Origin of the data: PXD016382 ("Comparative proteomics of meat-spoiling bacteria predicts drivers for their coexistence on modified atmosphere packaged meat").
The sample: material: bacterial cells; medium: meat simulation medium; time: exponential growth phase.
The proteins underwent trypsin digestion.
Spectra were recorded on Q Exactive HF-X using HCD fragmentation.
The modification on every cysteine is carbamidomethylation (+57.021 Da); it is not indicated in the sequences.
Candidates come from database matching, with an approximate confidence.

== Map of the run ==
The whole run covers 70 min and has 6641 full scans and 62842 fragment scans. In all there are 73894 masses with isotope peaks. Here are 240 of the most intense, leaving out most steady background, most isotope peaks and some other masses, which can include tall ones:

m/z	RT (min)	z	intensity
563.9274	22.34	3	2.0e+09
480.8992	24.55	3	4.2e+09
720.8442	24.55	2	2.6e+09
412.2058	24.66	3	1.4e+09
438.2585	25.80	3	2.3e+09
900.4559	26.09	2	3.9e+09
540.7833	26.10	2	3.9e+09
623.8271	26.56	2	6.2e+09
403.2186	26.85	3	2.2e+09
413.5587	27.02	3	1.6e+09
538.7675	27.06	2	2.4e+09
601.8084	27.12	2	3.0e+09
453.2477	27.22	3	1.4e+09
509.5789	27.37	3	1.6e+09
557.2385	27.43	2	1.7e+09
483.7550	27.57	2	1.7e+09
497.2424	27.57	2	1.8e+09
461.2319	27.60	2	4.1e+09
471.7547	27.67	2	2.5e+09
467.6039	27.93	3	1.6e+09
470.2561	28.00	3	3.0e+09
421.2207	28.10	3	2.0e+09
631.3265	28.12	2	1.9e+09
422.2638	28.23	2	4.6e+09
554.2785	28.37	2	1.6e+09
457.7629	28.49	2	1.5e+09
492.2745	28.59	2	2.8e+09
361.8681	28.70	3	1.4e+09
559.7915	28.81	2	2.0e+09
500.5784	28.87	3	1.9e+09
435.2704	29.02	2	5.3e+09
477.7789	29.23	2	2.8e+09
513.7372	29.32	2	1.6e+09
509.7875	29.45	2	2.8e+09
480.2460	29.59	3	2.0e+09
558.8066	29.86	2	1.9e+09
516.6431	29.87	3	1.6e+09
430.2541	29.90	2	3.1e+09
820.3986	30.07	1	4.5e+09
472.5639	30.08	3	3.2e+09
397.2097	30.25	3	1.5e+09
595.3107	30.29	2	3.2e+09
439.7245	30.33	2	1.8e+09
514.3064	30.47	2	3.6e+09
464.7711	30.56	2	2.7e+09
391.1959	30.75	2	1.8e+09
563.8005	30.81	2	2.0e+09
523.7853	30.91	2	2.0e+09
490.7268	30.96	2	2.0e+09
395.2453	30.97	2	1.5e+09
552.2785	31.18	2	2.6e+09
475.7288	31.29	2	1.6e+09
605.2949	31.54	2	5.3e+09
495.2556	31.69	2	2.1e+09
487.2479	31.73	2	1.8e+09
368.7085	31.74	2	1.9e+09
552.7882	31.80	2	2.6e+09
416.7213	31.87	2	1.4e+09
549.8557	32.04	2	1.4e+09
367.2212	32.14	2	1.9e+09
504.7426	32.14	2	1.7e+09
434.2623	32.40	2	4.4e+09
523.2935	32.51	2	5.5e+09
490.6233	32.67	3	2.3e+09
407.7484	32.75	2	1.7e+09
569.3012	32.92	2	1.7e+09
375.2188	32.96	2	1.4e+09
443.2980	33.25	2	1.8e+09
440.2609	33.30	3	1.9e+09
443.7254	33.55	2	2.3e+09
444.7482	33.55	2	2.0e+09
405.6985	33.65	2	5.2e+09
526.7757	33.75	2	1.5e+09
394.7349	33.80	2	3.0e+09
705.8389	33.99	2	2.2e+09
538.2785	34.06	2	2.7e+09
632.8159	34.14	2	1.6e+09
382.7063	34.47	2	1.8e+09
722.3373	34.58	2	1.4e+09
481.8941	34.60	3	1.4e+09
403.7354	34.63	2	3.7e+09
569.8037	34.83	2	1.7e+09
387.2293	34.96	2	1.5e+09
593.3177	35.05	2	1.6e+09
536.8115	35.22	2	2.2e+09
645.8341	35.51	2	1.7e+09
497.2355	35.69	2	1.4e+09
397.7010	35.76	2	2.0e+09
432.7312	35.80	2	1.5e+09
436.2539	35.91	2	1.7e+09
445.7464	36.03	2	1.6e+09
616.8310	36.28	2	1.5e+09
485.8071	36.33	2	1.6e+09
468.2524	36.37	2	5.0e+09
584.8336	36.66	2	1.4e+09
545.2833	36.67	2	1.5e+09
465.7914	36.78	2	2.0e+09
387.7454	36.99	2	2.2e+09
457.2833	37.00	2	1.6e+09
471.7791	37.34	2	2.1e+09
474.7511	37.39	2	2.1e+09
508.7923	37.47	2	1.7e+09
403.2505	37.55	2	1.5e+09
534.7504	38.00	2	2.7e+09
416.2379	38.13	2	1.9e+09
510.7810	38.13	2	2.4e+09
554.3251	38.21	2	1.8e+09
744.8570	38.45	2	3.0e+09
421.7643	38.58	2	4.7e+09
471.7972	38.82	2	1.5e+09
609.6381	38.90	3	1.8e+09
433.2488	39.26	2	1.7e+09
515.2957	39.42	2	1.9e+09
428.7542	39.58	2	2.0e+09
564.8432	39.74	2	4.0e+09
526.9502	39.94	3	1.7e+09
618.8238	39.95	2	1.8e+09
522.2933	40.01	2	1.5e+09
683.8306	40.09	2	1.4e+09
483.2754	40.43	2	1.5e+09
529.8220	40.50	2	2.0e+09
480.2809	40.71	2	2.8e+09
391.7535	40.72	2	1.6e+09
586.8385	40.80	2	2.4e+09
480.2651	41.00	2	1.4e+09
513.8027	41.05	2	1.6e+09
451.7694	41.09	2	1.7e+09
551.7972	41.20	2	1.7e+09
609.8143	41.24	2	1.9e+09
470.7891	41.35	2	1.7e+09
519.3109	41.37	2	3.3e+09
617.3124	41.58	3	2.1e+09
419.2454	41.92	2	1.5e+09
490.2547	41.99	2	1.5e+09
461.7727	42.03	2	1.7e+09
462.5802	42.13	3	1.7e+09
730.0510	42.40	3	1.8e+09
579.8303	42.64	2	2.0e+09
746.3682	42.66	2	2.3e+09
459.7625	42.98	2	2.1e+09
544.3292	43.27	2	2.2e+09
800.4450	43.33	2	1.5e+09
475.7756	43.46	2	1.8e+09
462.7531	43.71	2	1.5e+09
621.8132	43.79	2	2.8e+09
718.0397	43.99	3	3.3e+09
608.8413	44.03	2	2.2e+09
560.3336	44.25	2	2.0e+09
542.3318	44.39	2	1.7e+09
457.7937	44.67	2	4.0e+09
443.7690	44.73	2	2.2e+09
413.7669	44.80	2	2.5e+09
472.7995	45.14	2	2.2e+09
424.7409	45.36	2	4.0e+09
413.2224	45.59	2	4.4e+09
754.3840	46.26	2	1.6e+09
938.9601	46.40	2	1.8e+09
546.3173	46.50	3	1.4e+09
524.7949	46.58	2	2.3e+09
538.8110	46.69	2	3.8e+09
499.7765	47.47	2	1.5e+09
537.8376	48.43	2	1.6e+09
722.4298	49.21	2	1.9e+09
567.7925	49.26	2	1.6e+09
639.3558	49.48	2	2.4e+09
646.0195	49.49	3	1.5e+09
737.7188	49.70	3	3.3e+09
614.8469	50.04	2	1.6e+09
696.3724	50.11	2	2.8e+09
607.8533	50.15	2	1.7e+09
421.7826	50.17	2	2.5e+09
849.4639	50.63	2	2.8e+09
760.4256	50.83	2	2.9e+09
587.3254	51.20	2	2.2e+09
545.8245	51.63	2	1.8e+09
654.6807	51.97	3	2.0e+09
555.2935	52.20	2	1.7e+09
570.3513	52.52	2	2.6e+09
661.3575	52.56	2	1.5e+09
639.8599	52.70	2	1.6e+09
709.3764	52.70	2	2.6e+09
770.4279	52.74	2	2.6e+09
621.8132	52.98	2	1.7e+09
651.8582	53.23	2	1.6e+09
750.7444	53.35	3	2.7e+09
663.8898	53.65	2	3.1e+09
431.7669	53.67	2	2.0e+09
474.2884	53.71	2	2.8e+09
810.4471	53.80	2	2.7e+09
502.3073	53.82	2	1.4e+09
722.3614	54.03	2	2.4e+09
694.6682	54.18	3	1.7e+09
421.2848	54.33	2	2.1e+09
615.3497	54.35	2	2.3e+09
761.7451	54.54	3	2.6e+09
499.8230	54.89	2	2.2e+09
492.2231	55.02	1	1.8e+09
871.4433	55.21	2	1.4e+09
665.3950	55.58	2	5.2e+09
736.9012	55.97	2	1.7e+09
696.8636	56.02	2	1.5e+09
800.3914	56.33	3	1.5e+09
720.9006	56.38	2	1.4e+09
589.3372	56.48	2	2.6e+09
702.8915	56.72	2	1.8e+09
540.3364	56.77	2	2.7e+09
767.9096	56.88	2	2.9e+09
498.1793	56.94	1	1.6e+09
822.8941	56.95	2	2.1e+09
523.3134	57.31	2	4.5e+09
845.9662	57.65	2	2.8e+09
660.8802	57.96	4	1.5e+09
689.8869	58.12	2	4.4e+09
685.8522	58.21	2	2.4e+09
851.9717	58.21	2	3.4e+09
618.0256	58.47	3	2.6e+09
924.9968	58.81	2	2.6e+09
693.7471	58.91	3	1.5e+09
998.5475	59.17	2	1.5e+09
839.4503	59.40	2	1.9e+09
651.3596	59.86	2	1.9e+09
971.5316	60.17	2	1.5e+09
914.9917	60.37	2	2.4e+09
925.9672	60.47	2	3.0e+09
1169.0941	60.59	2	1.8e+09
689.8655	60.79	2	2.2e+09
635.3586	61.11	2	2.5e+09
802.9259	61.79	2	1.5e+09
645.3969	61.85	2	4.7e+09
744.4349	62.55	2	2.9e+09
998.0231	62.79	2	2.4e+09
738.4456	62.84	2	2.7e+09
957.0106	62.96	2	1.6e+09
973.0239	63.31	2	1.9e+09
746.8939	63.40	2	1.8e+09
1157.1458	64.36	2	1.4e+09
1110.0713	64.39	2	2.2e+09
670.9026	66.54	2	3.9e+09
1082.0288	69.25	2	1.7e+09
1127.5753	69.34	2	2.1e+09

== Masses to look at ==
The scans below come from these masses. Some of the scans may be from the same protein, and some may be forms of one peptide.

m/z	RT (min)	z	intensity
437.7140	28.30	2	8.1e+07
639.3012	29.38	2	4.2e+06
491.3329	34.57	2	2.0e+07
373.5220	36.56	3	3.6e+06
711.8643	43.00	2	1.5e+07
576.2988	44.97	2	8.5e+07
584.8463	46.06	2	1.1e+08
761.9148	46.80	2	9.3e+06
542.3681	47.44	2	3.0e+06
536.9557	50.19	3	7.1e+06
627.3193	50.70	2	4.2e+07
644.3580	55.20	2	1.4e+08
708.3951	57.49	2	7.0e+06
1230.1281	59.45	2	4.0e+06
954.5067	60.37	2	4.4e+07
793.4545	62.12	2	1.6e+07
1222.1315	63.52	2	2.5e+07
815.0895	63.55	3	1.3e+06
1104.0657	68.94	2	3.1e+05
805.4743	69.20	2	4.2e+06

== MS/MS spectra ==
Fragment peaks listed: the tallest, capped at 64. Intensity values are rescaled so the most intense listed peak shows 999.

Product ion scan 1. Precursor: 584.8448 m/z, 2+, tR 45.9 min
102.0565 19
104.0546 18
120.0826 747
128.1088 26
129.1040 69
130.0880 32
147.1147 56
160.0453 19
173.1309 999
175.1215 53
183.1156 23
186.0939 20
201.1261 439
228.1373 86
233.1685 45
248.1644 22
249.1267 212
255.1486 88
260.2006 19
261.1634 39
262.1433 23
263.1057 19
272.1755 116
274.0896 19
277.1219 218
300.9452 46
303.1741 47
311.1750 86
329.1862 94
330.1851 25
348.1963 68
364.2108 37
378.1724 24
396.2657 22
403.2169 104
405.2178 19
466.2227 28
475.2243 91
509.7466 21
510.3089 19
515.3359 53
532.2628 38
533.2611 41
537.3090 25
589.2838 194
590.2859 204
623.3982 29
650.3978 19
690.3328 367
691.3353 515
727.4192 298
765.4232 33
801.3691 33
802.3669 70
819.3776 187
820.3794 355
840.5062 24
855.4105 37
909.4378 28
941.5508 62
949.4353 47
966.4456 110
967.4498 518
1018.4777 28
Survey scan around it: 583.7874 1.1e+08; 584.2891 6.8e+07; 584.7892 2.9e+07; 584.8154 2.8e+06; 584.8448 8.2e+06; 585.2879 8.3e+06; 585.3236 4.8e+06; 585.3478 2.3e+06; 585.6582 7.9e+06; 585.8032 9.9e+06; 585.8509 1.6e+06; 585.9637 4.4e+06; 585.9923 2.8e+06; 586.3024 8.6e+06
Likeliest peptide: LNTLPDVIQR - 90%
Protein: GTPase Der (der, A0AAW9K6Y2)
Identified fragments:
y1 175.1215
b2 228.1373
b3-H2O 311.1750
b3 329.1862
y6 2+ 364.2108
y4 515.3359
y6 727.4192
y7 840.5062
y8 941.5508
Likely also present: SLFETGEMPR (2+, m/z 583.79): b2 201.1261, y2 272.1755, b3 348.1963, y3 403.2169, y4 532.2628, y5 589.2838, y6 690.3328, y7 819.3776, y8 966.4456

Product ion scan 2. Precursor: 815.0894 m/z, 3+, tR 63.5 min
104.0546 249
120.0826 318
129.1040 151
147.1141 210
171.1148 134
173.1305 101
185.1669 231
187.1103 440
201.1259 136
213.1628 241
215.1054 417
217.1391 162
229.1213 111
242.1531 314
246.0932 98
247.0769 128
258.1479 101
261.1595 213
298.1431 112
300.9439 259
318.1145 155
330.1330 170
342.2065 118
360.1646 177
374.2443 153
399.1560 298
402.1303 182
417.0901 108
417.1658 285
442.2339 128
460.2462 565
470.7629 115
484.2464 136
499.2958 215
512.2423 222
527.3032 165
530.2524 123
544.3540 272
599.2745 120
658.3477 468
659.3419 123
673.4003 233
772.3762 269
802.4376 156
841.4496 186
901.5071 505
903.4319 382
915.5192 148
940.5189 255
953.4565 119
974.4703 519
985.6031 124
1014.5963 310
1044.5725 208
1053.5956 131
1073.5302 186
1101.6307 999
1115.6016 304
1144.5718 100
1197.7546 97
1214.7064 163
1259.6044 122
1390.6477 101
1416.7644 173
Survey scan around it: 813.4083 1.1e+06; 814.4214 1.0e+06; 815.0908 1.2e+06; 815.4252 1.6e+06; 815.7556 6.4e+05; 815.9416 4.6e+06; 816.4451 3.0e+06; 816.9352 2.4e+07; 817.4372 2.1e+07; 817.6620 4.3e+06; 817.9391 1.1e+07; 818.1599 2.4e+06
Likeliest peptide: IQSAVLNDVIMDAVAMNPTPTDK - 99%
Protein: GTPase Der (der, A0AAW9K6Y2)
Identified fragments:
imm M 104.0546
y1-H2O 129.1040
y1 147.1141
b2 242.1531
internal-SAV 258.1479
internal-MDA 318.1145
internal-IMD 360.1646
y4-H2O 442.2339
y4 460.2462
b5 499.2958
internal-PTPTD 512.2423
y6 658.3477
b8 841.4496
y8 903.4319
b9 940.5189
y9 974.4703
b10 1053.5956
y10 1073.5302
y11 1144.5718
y12 1259.6044
y13 1390.6477
Likely also present: DVDSLSIEVEGLLNK (2+, m/z 815.94): b2 215.1054, y2 261.1595, b3 330.1330, y3 374.2443, b4 417.1658, b5 530.2524, y5 544.3540, y8 901.5071, y9 1014.5963, y10 1101.6307, y11 1214.7064, y13 1416.7644

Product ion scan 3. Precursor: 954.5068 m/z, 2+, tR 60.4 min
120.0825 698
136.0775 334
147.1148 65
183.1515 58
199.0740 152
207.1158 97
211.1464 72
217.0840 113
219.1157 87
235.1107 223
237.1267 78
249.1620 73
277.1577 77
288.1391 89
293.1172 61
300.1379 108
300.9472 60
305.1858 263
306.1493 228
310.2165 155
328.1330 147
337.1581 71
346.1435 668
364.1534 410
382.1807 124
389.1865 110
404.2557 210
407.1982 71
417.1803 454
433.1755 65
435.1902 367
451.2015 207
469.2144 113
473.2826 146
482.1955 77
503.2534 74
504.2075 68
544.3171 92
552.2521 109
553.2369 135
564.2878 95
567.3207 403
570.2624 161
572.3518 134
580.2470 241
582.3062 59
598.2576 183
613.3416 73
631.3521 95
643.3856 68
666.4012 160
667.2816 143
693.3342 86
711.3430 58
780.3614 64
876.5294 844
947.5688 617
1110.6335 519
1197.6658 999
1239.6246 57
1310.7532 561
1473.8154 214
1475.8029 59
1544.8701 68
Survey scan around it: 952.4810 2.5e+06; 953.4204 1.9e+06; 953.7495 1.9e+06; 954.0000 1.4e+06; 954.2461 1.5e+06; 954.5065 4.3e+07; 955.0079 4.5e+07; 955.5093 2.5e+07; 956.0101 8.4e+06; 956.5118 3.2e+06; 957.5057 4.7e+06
Likeliest peptide: ESFAYLSYAPIVYVSAK - 99%
Protein: GTPase Der (der, A0AAW9K6Y2)
Identified fragments:
imm F 120.0825
imm Y 136.0775
y1 147.1148
internal-PI-CO 183.1515
b2-H2O 199.0740
internal-SF-CO 207.1158
internal-PI 211.1464
b2 217.0840
internal-FA 219.1157
internal-SF 235.1107
internal-YL-CO 249.1620
internal-YL 277.1577
internal-SFA-H2O 288.1391
y3 305.1858
internal-SFA 306.1493
internal-PIV 310.2165
b3-H2O 346.1435
b3 364.1534
internal-FAY 382.1807
y4 404.2557
a4 407.1982
b4-H2O 417.1803
b4 435.1902
internal-SFAY 469.2144
internal-PIVY 473.2826
y5 567.3207
a5 570.2624
internal-PIVYV 572.3518
b5-H2O 580.2470
b5 598.2576
b6-H2O 693.3342
b6 711.3430
b7-H2O 780.3614
y8 876.5294
y9 947.5688
y10 1110.6335
y11 1197.6658
y12 1310.7532
y13 1473.8154

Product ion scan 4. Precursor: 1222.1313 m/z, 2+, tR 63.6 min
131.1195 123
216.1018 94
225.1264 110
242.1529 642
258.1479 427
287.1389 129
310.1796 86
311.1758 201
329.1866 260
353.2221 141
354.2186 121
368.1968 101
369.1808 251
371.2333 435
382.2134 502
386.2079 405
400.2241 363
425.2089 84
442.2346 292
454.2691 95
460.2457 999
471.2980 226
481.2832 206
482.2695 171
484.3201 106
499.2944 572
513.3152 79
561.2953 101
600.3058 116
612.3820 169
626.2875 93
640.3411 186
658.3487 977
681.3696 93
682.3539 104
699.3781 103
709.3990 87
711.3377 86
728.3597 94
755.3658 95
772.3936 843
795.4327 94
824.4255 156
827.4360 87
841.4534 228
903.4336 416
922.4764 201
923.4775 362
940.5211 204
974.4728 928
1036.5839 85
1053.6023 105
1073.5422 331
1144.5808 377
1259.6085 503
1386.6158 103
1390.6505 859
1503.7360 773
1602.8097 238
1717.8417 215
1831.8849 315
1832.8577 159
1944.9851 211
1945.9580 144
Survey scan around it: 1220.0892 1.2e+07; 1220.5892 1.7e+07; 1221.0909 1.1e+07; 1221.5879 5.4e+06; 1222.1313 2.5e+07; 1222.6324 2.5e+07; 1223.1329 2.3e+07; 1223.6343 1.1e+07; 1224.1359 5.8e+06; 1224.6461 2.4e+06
Same neutral mass as scan 2, at another charge and at about the same time. Shared peaks include scan 2's y4, y6, y8, y9, y10, y11, y12 and y13.
Likeliest peptide: IQSAVLNDVIMDAVAMNPTPTDK - 99%
Protein: GTPase Der (der, A0AAW9K6Y2)
Identified fragments:
internal-QS 216.1018
b2-NH3 225.1264
b2 242.1529
internal-SAV 258.1479
internal-QSA 287.1389
b3-H2O 311.1758
b3 329.1866
internal-SAVL 371.2333
b4-H2O 382.2134
internal-QSAV 386.2079
b4 400.2241
y4-H2O 442.2346
y4 460.2457
a5 471.2980
b5-H2O 481.2832
b5-NH3 482.2695
b5 499.2944
y5 561.2953
b6 612.3820
y6-H2O 640.3411
y6 658.3487
b7-NH3 709.3990
y7-NH3 755.3658
y7 772.3936
b8-NH3 824.4255
b8 841.4534
y8 903.4336
b9 940.5211
y9 974.4728
b10-NH3 1036.5839
b10 1053.6023
y10 1073.5422
y11 1144.5808
y12 1259.6085
y13 1390.6505
y14 1503.7360
y15 1602.8097
y16 1717.8417
y17 1831.8849

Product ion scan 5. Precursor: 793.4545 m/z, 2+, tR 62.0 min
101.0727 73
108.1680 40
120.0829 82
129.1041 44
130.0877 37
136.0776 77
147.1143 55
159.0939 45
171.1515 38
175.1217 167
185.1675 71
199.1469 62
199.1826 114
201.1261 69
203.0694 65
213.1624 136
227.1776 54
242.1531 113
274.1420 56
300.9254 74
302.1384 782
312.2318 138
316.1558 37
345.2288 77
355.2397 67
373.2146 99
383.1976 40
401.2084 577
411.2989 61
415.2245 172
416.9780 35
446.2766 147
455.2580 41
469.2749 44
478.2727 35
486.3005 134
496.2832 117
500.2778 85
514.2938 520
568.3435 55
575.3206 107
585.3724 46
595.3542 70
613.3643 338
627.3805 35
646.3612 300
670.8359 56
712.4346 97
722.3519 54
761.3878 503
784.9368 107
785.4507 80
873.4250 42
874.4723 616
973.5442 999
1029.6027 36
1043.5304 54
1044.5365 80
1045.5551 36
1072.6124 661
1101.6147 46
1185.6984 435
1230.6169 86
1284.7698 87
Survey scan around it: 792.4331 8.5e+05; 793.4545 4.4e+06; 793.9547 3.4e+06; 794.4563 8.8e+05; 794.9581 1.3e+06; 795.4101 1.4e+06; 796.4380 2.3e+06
Likeliest peptide: SDVVLVVLDAETGIR - 99%
Protein: GTPase Der (der, A0AAW9K6Y2)
Identified fragments:
internal-VV-CO 171.1515
y1 175.1217
internal-VL-CO 185.1675
internal-VV 199.1469
b2 203.0694
internal-VL 213.1624
a3 274.1420
b3 302.1384
internal-VVL 312.2318
y3 345.2288
a4 373.2146
b4-H2O 383.1976
b4 401.2084
internal-VVLV 411.2989
y4 446.2766
y9-H2O 2+ 478.2727
a5 486.3005
b5-H2O 496.2832
b5 514.2938
y5 575.3206
a6 585.3724
b6-H2O 595.3542
b6 613.3643
y6 646.3612
b7 712.4346
y7 761.3878
p-NH3 2+ 784.9368
y8 874.4723
y9 973.5442
y10 1072.6124
y11 1185.6984
y12 1284.7698

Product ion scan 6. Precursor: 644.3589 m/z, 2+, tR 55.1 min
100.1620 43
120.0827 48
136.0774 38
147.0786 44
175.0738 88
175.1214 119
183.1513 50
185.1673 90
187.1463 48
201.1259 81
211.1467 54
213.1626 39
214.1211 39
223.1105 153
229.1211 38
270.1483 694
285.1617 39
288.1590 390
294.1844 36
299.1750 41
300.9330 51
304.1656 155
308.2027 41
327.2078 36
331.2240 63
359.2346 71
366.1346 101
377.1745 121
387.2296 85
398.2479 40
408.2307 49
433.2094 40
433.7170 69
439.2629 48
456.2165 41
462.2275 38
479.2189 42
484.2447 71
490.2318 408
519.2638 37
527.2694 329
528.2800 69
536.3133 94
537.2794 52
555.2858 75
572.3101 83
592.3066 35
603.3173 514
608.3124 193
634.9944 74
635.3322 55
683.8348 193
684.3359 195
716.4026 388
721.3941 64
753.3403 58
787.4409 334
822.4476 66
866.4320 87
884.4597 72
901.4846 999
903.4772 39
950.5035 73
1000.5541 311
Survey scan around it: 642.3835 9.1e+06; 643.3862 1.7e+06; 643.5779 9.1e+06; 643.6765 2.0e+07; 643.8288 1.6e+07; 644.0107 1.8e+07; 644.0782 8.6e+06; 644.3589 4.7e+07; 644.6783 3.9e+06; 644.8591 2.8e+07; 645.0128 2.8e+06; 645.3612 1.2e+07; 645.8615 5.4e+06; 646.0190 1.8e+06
Likeliest peptide: SSLVNAILGEER - 99%
Protein: GTPase Der (der, A0AAW9K6Y2)
Identified fragments:
a2 147.0786
b2 175.0738
y1 175.1214
internal-LV-CO 185.1673
internal-SL 201.1259
internal-LV 213.1626
internal-VN 214.1211
b3-H2O 270.1483
internal-VNA 285.1617
b3 288.1590
internal-NAI 299.1750
y2 304.1656
internal-LVN 327.2078
a4 359.2346
b4 387.2296
internal-LVNA 398.2479
y3 433.2094
b5-NH3 484.2447
y4 490.2318
b6-NH3 555.2858
b6 572.3101
y5 603.3173
y6 716.4026
y7 787.4409
y8-NH3 884.4597
y8 901.4846
y9 1000.5541

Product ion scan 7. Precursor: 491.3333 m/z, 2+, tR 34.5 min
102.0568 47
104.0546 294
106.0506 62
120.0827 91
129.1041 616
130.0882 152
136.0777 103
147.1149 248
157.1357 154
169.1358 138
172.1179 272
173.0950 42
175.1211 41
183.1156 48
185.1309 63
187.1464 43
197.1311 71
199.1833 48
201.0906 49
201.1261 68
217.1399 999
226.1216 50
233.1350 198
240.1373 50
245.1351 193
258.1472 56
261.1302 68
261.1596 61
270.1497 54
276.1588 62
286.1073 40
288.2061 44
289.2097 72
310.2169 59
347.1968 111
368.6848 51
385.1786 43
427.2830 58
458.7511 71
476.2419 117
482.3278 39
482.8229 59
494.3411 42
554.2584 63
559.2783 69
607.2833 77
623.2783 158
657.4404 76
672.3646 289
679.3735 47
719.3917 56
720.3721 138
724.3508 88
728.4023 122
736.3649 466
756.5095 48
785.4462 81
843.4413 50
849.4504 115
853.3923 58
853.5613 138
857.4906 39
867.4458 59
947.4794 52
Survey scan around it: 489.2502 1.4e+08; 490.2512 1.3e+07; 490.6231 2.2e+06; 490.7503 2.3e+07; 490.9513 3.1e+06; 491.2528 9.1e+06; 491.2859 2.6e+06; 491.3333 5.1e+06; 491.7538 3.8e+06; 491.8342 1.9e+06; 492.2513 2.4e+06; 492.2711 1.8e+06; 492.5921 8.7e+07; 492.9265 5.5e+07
Likeliest peptide: KPVLLAVNK - 90%
Protein: GTPase Der (der, A0AAW9K6Y2)
Identified fragments:
y1-H2O 129.1041
y1-NH3 130.0882
y1 147.1149
y2 261.1596
y8 2+ 427.2830
p-H2O 2+ 482.3278
p-NH3 2+ 482.8229
y6 657.4404
y7 756.5095
y8 853.5613
Likely also present: MIIM(ox)EAEK (2+, m/z 490.75): b2 245.1351, y2 276.1588, y3 347.1968, y4 476.2419, y5 623.2783, y6 736.3649, y7 849.4504

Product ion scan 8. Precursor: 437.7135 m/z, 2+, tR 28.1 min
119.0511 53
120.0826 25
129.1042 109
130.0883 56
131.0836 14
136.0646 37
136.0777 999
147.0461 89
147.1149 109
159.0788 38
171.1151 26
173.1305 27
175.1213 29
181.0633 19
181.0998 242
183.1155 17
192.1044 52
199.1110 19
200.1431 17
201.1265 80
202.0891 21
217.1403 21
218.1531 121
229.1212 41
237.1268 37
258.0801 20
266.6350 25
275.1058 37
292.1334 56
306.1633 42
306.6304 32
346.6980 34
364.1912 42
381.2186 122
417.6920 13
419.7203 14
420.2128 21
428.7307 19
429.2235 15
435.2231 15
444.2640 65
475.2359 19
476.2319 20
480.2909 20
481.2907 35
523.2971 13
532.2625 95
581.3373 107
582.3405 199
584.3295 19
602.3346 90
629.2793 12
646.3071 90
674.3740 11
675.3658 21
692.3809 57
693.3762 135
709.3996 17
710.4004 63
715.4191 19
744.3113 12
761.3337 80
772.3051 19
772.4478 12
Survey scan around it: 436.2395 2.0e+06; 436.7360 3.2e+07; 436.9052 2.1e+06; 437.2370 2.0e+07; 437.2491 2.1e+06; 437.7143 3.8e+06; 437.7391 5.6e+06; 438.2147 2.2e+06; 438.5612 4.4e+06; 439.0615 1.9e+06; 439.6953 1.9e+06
Likeliest peptide: IDNPEMR - 90%
Protein: GTPase Der (der, A0AAW9K6Y2)
Identified fragments:
y1 175.1213
a2 201.1265
b2 229.1212
y4 2+ 266.6350
y2 306.1633
y4 532.2625
y5-NH3 629.2793
y5 646.3071
y6-NH3 744.3113
y6 761.3337
Likely also present: YQTVYAK (2+, m/z 436.74): y1 147.1149, y2 218.1531, b2 292.1334, y3 381.2186, y4 480.2909, y5 581.3373, y6 709.3996

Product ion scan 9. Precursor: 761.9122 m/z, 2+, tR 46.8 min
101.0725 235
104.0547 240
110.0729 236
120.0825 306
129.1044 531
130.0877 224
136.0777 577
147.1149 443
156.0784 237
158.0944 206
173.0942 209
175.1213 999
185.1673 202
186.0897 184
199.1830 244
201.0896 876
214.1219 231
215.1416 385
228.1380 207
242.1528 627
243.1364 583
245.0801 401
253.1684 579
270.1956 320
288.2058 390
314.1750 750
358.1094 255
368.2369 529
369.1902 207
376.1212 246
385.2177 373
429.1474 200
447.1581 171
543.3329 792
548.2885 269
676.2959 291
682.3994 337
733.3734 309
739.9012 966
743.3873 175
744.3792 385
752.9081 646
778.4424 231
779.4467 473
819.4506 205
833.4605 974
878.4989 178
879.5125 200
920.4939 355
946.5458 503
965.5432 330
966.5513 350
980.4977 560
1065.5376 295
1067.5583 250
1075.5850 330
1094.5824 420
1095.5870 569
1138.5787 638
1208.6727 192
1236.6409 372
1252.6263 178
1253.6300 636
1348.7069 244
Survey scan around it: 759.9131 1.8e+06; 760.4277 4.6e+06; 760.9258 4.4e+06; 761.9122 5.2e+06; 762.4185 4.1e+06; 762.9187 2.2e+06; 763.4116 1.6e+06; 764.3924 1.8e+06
Likeliest peptide: IRDAFTFEGTPIR - 99%
Protein: GTPase Der (der, A0AAW9K6Y2)
Identified fragments:
imm F 120.0825
y1-NH3 158.0944
y1 175.1213
b2-NH3 253.1684
b2 270.1956
y2 288.2058
y3-NH3 368.2369
b3 385.2177
y5 543.3329
p-H2O 2+ 752.9081
y7 819.4506
y8 920.4939
b8 980.4977
y9 1067.5583
b10 1138.5787
y11 1253.6300
b12 1348.7069

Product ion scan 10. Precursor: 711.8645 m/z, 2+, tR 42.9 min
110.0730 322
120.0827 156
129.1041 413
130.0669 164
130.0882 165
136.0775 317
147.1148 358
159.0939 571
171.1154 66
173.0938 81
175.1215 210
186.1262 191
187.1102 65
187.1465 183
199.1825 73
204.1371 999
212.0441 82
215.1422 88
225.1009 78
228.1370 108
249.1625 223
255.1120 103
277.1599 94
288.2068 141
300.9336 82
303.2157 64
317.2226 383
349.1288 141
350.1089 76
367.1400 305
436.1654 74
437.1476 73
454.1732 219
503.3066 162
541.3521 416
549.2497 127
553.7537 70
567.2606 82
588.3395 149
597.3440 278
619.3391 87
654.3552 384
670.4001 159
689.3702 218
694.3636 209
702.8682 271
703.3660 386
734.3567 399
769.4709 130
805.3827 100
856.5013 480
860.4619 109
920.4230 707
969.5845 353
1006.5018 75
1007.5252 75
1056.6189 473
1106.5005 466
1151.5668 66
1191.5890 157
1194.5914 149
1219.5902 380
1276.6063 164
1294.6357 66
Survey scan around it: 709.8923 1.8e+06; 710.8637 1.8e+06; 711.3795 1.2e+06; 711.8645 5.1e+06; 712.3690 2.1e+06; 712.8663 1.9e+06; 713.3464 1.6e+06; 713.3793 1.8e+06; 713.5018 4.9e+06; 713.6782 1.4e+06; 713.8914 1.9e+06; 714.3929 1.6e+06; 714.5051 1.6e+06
Likeliest peptide: DRIYADGEWLGK - 99%
Protein: GTPase Der (der, A0AAW9K6Y2)
Identified fragments:
y1-H2O 129.1041
y1-NH3 130.0882
imm Y 136.0775
y1 147.1148
imm W 159.0939
y2-H2O 186.1262
y2-NH3 187.1102
y2 204.1371
b2-NH3 255.1120
y3 317.2226
y4 503.3066
b9 2+ 553.7537
y11 2+ 654.3552
y6 689.3702
b6 734.3567
b8 920.4230
b9 1106.5005
a10 1191.5890
b10 1219.5902
b11 1276.6063

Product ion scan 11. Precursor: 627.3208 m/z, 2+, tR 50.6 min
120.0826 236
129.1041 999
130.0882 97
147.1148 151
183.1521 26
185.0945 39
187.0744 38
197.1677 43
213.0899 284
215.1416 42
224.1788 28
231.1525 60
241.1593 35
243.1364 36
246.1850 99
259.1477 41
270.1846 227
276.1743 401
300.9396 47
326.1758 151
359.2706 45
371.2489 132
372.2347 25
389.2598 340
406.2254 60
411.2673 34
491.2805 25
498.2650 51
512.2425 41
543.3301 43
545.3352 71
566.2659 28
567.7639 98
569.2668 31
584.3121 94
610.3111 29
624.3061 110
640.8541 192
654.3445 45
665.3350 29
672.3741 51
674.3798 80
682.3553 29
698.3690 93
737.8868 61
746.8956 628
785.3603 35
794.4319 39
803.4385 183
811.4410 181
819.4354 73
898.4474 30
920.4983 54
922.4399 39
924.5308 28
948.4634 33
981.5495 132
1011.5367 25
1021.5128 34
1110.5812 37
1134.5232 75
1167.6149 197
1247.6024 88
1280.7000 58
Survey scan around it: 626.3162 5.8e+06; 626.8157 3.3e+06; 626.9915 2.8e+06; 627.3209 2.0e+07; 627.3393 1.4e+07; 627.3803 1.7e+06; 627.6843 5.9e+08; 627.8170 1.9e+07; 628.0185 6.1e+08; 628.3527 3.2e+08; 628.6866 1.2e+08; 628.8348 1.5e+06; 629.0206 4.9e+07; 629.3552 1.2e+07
Against scan 9, this peptide measures about 269.18 Da lighter. Shared peaks include that scan's y5, y7 and y8.
Likeliest peptide: DAFTFEGTPIR - 90%
Protein: GTPase Der (der, A0AAW9K6Y2)
Identified fragments:
imm F 120.0826
b2 187.0744
y5 543.3301
y6-H2O 654.3445
y6 672.3741
y7 819.4354
y8 920.4983
Likely also present: FKLPDIGEGIHEGEIVK (3+, m/z 627.68): y1 147.1148, y2 246.1850, b2 276.1743, y3 359.2706, b3 389.2598, y5 545.3352, y6 674.3798, y7 811.4410, y9 981.5495, y11 1167.6149, y12 1280.7000

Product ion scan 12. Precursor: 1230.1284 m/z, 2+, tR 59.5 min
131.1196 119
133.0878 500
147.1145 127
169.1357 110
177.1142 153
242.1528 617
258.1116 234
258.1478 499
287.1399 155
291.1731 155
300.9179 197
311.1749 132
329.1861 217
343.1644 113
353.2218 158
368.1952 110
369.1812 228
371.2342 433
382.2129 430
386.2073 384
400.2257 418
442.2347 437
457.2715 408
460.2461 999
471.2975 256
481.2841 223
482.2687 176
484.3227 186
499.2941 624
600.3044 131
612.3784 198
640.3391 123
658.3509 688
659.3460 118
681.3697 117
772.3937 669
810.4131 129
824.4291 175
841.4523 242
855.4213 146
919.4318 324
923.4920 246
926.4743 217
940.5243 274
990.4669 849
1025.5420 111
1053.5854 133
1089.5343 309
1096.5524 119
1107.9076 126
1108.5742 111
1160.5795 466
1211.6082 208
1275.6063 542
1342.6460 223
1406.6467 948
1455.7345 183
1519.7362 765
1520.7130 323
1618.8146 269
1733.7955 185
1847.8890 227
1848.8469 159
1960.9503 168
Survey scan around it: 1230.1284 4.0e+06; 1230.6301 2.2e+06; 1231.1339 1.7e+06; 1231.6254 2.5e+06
Against scan 4, the neutral mass is about 15.99 Da heavier. The peaks in common include that scan's b4, b5, b6, b8, b9, y4, y6 and y7. Moved by the same mass: scan 4's y8 to 919.4318, y9 to 990.4669, y10 to 1089.5343, y11 to 1160.5795, y12 to 1275.6063.
Likeliest peptide: IQSAVLNDVIMDAVAM(ox)NPTPTDK - 99%
Protein: GTPase Der (der, A0AAW9K6Y2)
Identified fragments:
y1 147.1145
b2 242.1528
internal-SAV 258.1478
internal-QSA 287.1399
b3-H2O 311.1749
b3 329.1861
internal-LND 343.1644
internal-SAVL 371.2342
b4-H2O 382.2129
internal-QSAV 386.2073
b4 400.2257
y4-H2O 442.2347
y4 460.2461
a5 471.2975
b5-H2O 481.2841
b5-NH3 482.2687
b5 499.2941
b6 612.3784
y6-H2O 640.3391
y6 658.3509
y7 772.3937
b8-NH3 824.4291
b8 841.4523
y8 919.4318
b9-NH3 923.4920
y9-CH4SO 926.4743
b9 940.5243
y9 990.4669
y10-CH4SO 1025.5420
y10 1089.5343
y11 1160.5795
y12-CH4SO 1211.6082
y12 1275.6063
y13-CH4SO 1342.6460
y13 1406.6467
y14-CH4SO 1455.7345
y14 1519.7362
y15 1618.8146
y17 1847.8890
y18 1960.9503

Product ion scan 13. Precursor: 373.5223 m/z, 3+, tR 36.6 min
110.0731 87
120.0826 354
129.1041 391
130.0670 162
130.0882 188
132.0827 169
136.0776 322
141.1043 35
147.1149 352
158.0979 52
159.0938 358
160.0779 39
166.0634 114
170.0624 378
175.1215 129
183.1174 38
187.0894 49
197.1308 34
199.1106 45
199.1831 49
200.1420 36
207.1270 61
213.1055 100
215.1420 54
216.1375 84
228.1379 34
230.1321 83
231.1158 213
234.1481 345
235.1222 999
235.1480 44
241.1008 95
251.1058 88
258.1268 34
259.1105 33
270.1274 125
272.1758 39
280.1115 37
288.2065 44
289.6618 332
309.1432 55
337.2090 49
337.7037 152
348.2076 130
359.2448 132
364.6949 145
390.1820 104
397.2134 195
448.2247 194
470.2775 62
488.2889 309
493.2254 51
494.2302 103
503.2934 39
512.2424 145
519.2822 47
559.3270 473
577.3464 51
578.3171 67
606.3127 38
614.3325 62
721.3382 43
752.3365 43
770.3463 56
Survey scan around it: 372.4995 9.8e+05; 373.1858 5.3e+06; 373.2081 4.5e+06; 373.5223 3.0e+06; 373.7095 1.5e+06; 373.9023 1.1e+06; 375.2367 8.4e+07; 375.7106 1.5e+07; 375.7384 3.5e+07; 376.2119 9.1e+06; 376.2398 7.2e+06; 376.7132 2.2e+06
Likeliest peptide: none found

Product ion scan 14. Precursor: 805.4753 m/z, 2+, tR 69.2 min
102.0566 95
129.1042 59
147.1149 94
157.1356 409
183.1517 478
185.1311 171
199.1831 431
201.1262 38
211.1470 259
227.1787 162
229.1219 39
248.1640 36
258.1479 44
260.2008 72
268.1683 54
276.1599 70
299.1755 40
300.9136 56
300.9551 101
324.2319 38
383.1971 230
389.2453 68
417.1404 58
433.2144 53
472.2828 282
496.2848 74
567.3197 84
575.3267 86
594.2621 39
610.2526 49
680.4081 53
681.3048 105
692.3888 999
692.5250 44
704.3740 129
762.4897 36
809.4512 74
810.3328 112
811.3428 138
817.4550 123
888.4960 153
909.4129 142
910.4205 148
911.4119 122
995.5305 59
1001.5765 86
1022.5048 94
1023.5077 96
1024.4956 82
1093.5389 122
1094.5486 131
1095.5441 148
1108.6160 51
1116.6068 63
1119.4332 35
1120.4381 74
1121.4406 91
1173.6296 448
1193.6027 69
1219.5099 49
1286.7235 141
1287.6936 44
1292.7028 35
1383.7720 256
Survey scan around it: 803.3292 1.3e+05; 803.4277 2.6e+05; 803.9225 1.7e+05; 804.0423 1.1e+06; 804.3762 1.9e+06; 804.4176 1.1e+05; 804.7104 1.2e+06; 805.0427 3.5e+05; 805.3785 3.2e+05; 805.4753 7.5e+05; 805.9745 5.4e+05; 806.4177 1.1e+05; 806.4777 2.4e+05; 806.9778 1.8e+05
Likeliest peptide: IIPLGDLAIEWIEK - 99%
Protein: Tyrosine recombinase XerD (xerD, A0AAW9K8B5)
Identified fragments:
imm E 102.0566
y1-H2O 129.1042
y1 147.1149
internal-LA-CO 157.1356
internal-IP-CO 183.1517
internal-LA 185.1311
a2 199.1831
internal-DL-CO 201.1262
internal-IP 211.1470
b2 227.1787
internal-DL 229.1219
y2-H2O 258.1479
internal-PLG 268.1683
y2 276.1599
b3 324.2319
internal-PLGD 383.1971
y3 389.2453
internal-PLGDL 496.2848
internal-PLGDLA 567.3197
y4 575.3267
y12 2+ 692.3888
y5 704.3740
y6 817.4550
y7 888.4960
y8 1001.5765
y9 1116.6068
y10 1173.6296
y11 1286.7235
y12 1383.7720

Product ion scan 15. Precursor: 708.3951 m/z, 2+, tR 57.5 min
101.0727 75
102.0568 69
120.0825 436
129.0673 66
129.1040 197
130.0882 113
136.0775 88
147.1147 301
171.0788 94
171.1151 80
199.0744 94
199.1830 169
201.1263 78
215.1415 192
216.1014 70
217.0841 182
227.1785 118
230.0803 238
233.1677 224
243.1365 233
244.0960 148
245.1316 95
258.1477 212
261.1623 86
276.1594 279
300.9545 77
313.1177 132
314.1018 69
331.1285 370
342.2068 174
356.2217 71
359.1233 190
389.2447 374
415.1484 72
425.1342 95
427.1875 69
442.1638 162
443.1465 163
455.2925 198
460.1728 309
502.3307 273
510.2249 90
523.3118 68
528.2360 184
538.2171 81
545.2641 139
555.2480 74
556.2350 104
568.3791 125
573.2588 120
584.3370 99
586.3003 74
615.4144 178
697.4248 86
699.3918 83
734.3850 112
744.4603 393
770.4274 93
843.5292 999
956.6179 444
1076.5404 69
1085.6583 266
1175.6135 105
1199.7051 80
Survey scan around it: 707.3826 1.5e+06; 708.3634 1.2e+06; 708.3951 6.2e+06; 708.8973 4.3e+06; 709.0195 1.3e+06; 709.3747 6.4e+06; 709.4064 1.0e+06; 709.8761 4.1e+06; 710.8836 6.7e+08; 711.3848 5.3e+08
Likeliest peptide: unassigned

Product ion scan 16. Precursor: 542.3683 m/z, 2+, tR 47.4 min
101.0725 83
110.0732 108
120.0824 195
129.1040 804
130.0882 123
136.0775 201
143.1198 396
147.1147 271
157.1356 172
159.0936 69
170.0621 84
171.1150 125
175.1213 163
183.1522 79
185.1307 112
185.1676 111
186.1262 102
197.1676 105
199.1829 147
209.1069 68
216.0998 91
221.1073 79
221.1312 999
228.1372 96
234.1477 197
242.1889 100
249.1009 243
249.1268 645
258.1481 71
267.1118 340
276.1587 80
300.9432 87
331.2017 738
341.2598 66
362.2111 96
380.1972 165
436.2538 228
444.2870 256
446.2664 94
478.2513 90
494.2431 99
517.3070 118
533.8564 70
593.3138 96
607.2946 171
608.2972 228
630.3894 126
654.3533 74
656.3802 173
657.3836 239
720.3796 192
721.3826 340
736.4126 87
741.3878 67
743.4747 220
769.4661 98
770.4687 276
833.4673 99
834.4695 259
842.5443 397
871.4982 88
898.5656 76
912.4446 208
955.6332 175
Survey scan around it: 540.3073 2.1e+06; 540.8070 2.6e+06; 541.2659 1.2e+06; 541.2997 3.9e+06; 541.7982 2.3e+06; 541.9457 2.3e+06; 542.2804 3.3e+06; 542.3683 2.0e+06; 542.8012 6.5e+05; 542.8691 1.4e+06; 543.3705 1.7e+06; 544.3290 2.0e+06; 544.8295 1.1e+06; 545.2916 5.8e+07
Likeliest peptide: KLVLLAGIEK - 99%
Protein: Tyrosine recombinase XerD (xerD, A0AAW9K8B5)
Identified fragments:
y1-H2O 129.1040
y1-NH3 130.0882
y1 147.1147
b2 242.1889
y2-H2O 258.1481
y2 276.1587
b3 341.2598
y4 446.2664
y5 517.3070
p-NH3 2+ 533.8564
y6 630.3894
y7 743.4747
y8 842.5443
y9 955.6332
Likely also present: TFIIEVM(ox)GR (2+, m/z 541.30): y1 175.1213, b2 249.1268, b3 362.2111, y4 478.2513, y5 607.2946, y6 720.3796, y7 833.4673

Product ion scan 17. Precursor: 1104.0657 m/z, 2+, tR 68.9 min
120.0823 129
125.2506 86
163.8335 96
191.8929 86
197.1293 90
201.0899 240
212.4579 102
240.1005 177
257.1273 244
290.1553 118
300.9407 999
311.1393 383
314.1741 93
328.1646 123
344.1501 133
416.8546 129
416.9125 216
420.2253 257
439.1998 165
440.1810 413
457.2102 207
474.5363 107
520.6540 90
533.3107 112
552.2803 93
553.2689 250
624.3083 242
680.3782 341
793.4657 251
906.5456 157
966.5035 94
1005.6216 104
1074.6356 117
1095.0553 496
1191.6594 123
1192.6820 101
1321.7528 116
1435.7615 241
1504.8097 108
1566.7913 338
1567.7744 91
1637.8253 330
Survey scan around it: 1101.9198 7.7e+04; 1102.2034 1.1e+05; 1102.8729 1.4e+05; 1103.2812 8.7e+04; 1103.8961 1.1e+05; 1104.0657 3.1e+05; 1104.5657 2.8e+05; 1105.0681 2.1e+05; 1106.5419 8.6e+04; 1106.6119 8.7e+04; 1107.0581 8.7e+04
Likeliest peptide: QQAEIAMDEADVIIFITSGR - 99%
Protein: GTPase Der (der, A0AAW9K6Y2)
Identified fragments:
imm F 120.0823
internal-AE 201.0899
b2-NH3 240.1005
b2 257.1273
b3-NH3 311.1393
internal-AEI 314.1741
b3 328.1646
y4 420.2253
b4-H2O 439.1998
b4-NH3 440.1810
b4 457.2102
y5 533.3107
b5-H2O 552.2803
b5-NH3 553.2689
b6-NH3 624.3083
y6 680.3782
y7 793.4657
y8 906.5456
y9 1005.6216
p-H2O 2+ 1095.0553
y13 1435.7615
y14 1566.7913
y15 1637.8253

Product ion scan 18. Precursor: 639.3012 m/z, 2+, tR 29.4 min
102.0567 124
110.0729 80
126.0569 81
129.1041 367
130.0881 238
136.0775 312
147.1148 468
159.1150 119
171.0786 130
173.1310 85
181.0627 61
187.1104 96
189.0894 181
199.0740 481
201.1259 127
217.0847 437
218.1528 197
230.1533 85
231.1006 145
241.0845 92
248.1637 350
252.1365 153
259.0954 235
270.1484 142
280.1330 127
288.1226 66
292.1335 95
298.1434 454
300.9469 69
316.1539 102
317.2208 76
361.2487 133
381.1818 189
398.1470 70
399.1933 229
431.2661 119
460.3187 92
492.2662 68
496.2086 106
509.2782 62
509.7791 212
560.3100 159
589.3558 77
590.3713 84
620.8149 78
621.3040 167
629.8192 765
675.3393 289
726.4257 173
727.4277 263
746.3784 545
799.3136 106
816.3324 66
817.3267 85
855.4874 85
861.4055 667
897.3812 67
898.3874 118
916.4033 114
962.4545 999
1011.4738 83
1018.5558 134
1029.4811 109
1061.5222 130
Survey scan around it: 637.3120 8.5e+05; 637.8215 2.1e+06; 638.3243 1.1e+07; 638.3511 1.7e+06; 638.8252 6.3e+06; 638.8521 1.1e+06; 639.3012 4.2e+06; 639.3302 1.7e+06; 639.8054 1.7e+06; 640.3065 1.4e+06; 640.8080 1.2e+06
Likeliest peptide: ESVTDADENVAK - 90%
Protein: GTPase Der (der, A0AAW9K6Y2)
Identified fragments:
a1 102.0567
y1-H2O 129.1041
y1-NH3 130.0881
y1 147.1148
internal-SV-CO 159.1150
internal-SV 187.1104
a2 189.0894
b2-H2O 199.0740
y2-NH3 201.1259
b2 217.0847
y2 218.1528
internal-TDA 288.1226
b3-H2O 298.1434
b3 316.1539
y3 317.2208
b4-H2O 399.1933
y4 431.2661
y5 560.3100
y6 675.3393
y7 746.3784
y8 861.4055
y9 962.4545
y10 1061.5222

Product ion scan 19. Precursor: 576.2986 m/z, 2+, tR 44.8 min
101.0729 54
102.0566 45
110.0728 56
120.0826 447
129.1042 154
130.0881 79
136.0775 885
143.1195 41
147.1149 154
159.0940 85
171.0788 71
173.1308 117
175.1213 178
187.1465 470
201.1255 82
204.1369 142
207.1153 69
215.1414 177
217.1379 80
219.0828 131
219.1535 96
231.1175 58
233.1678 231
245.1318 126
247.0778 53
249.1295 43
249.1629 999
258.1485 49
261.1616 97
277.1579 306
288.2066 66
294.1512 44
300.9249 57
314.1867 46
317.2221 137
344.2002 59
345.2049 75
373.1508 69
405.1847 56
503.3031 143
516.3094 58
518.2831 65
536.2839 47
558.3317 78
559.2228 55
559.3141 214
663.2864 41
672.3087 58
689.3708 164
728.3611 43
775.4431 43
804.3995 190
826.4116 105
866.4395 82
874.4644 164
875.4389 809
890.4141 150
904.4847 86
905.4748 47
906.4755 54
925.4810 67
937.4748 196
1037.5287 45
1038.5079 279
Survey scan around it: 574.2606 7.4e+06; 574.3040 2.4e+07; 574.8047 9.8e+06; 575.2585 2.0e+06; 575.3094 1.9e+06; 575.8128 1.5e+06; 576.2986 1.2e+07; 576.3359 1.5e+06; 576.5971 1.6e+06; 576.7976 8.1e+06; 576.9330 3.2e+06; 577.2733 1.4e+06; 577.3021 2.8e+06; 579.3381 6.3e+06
Relative to scan 10, this peptide measures about 271.13 Da lighter. The peaks in common include scan 10's y1, y2, y3, y4 and y6.
Likeliest peptide: IYADGEWLGK - 99%
Protein: GTPase Der (der, A0AAW9K6Y2)
Identified fragments:
imm E 102.0566
y1-H2O 129.1042
y1-NH3 130.0881
imm Y 136.0775
y1 147.1149
imm W 159.0940
y2 204.1369
a2 249.1629
b2 277.1579
y3 317.2221
y4 503.3031
y6 689.3708
y7 804.3995
y8 875.4389
y9 1038.5079

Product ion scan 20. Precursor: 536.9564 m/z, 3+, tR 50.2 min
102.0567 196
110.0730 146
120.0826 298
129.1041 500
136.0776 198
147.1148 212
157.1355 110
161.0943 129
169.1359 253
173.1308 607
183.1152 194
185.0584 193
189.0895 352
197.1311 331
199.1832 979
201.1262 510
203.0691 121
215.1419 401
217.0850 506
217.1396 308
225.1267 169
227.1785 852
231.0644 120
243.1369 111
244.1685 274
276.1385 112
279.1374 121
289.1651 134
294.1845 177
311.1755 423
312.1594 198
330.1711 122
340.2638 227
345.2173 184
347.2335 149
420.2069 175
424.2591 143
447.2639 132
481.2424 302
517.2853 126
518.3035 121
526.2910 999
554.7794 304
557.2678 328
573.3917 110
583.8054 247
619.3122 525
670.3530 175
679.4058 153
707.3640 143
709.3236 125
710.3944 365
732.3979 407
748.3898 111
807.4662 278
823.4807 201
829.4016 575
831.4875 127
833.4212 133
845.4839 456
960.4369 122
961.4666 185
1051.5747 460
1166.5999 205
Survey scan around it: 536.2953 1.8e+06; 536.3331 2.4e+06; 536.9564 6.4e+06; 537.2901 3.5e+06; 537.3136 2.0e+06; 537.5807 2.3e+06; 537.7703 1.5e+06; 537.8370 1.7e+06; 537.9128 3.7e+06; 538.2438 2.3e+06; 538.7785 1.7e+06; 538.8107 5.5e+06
Likeliest peptide: LSEIDPMLHIDTPK - 99%
Protein: Tyrosine recombinase XerD (xerD, A0AAW9K8B5)
Identified fragments:
imm E 102.0567
imm H 110.0730
y1-H2O 129.1041
y1 147.1148
a2 173.1308
b2-H2O 183.1152
b2 201.1262
y2 244.1685
b3-H2O 312.1594
b3 330.1711
y3 345.2173
y9-H2O 2+ 517.2853
y9 2+ 526.2910
y10 2+ 583.8054
internal-PMLHID 707.3640
y6 710.3944
y13 2+ 748.3898
y7 823.4807
y9 1051.5747
y10 1166.5999
Likely also present: DDNSAFGAYLHMGGR (3+, m/z 537.58): b2 231.0644, y3 289.1651, y4 420.2069, y5 557.2678, y6 670.3530, y7 833.4212

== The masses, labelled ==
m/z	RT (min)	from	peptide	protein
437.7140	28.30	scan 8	IDNPEMR	der
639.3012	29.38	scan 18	ESVTDADENVAK	der
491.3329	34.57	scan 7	KPVLLAVNK	der
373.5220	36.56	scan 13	no label	-
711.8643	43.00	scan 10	DRIYADGEWLGK	der
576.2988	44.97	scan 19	IYADGEWLGK	der
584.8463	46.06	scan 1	LNTLPDVIQR	der
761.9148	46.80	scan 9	IRDAFTFEGTPIR	der
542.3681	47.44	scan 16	KLVLLAGIEK	xerD
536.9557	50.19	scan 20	LSEIDPMLHIDTPK	xerD
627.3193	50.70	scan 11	DAFTFEGTPIR	der
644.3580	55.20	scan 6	SSLVNAILGEER	der
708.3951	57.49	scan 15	no label	-
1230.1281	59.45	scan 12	IQSAVLNDVIMDAVAM(ox)NPTPTDK	der
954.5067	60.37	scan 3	ESFAYLSYAPIVYVSAK	der
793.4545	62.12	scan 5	SDVVLVVLDAETGIR	der
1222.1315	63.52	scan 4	IQSAVLNDVIMDAVAMNPTPTDK	der
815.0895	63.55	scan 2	IQSAVLNDVIMDAVAMNPTPTDK	der
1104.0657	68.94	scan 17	QQAEIAMDEADVIIFITSGR	der
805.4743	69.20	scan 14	IIPLGDLAIEWIEK	xerD

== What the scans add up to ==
- Scans 1, 2, 3, 4, 5, 6, 7, 8, 9, 10, 11, 12, 17, 18 and 19: 13 peptides of GTPase Der (der, A0AAW9K6Y2). These scans cover residues 40-51, 74-105, 112-127, 189-200, 259-273, 316-332, 337-346, 355-377 and 418-430 of its 437 residues.
- Scans 14, 16 and 20: 3 peptides of Tyrosine recombinase XerD (xerD, A0AAW9K8B5). These scans cover residues 89-102, 176-189 and 228-237 of its 296 residues.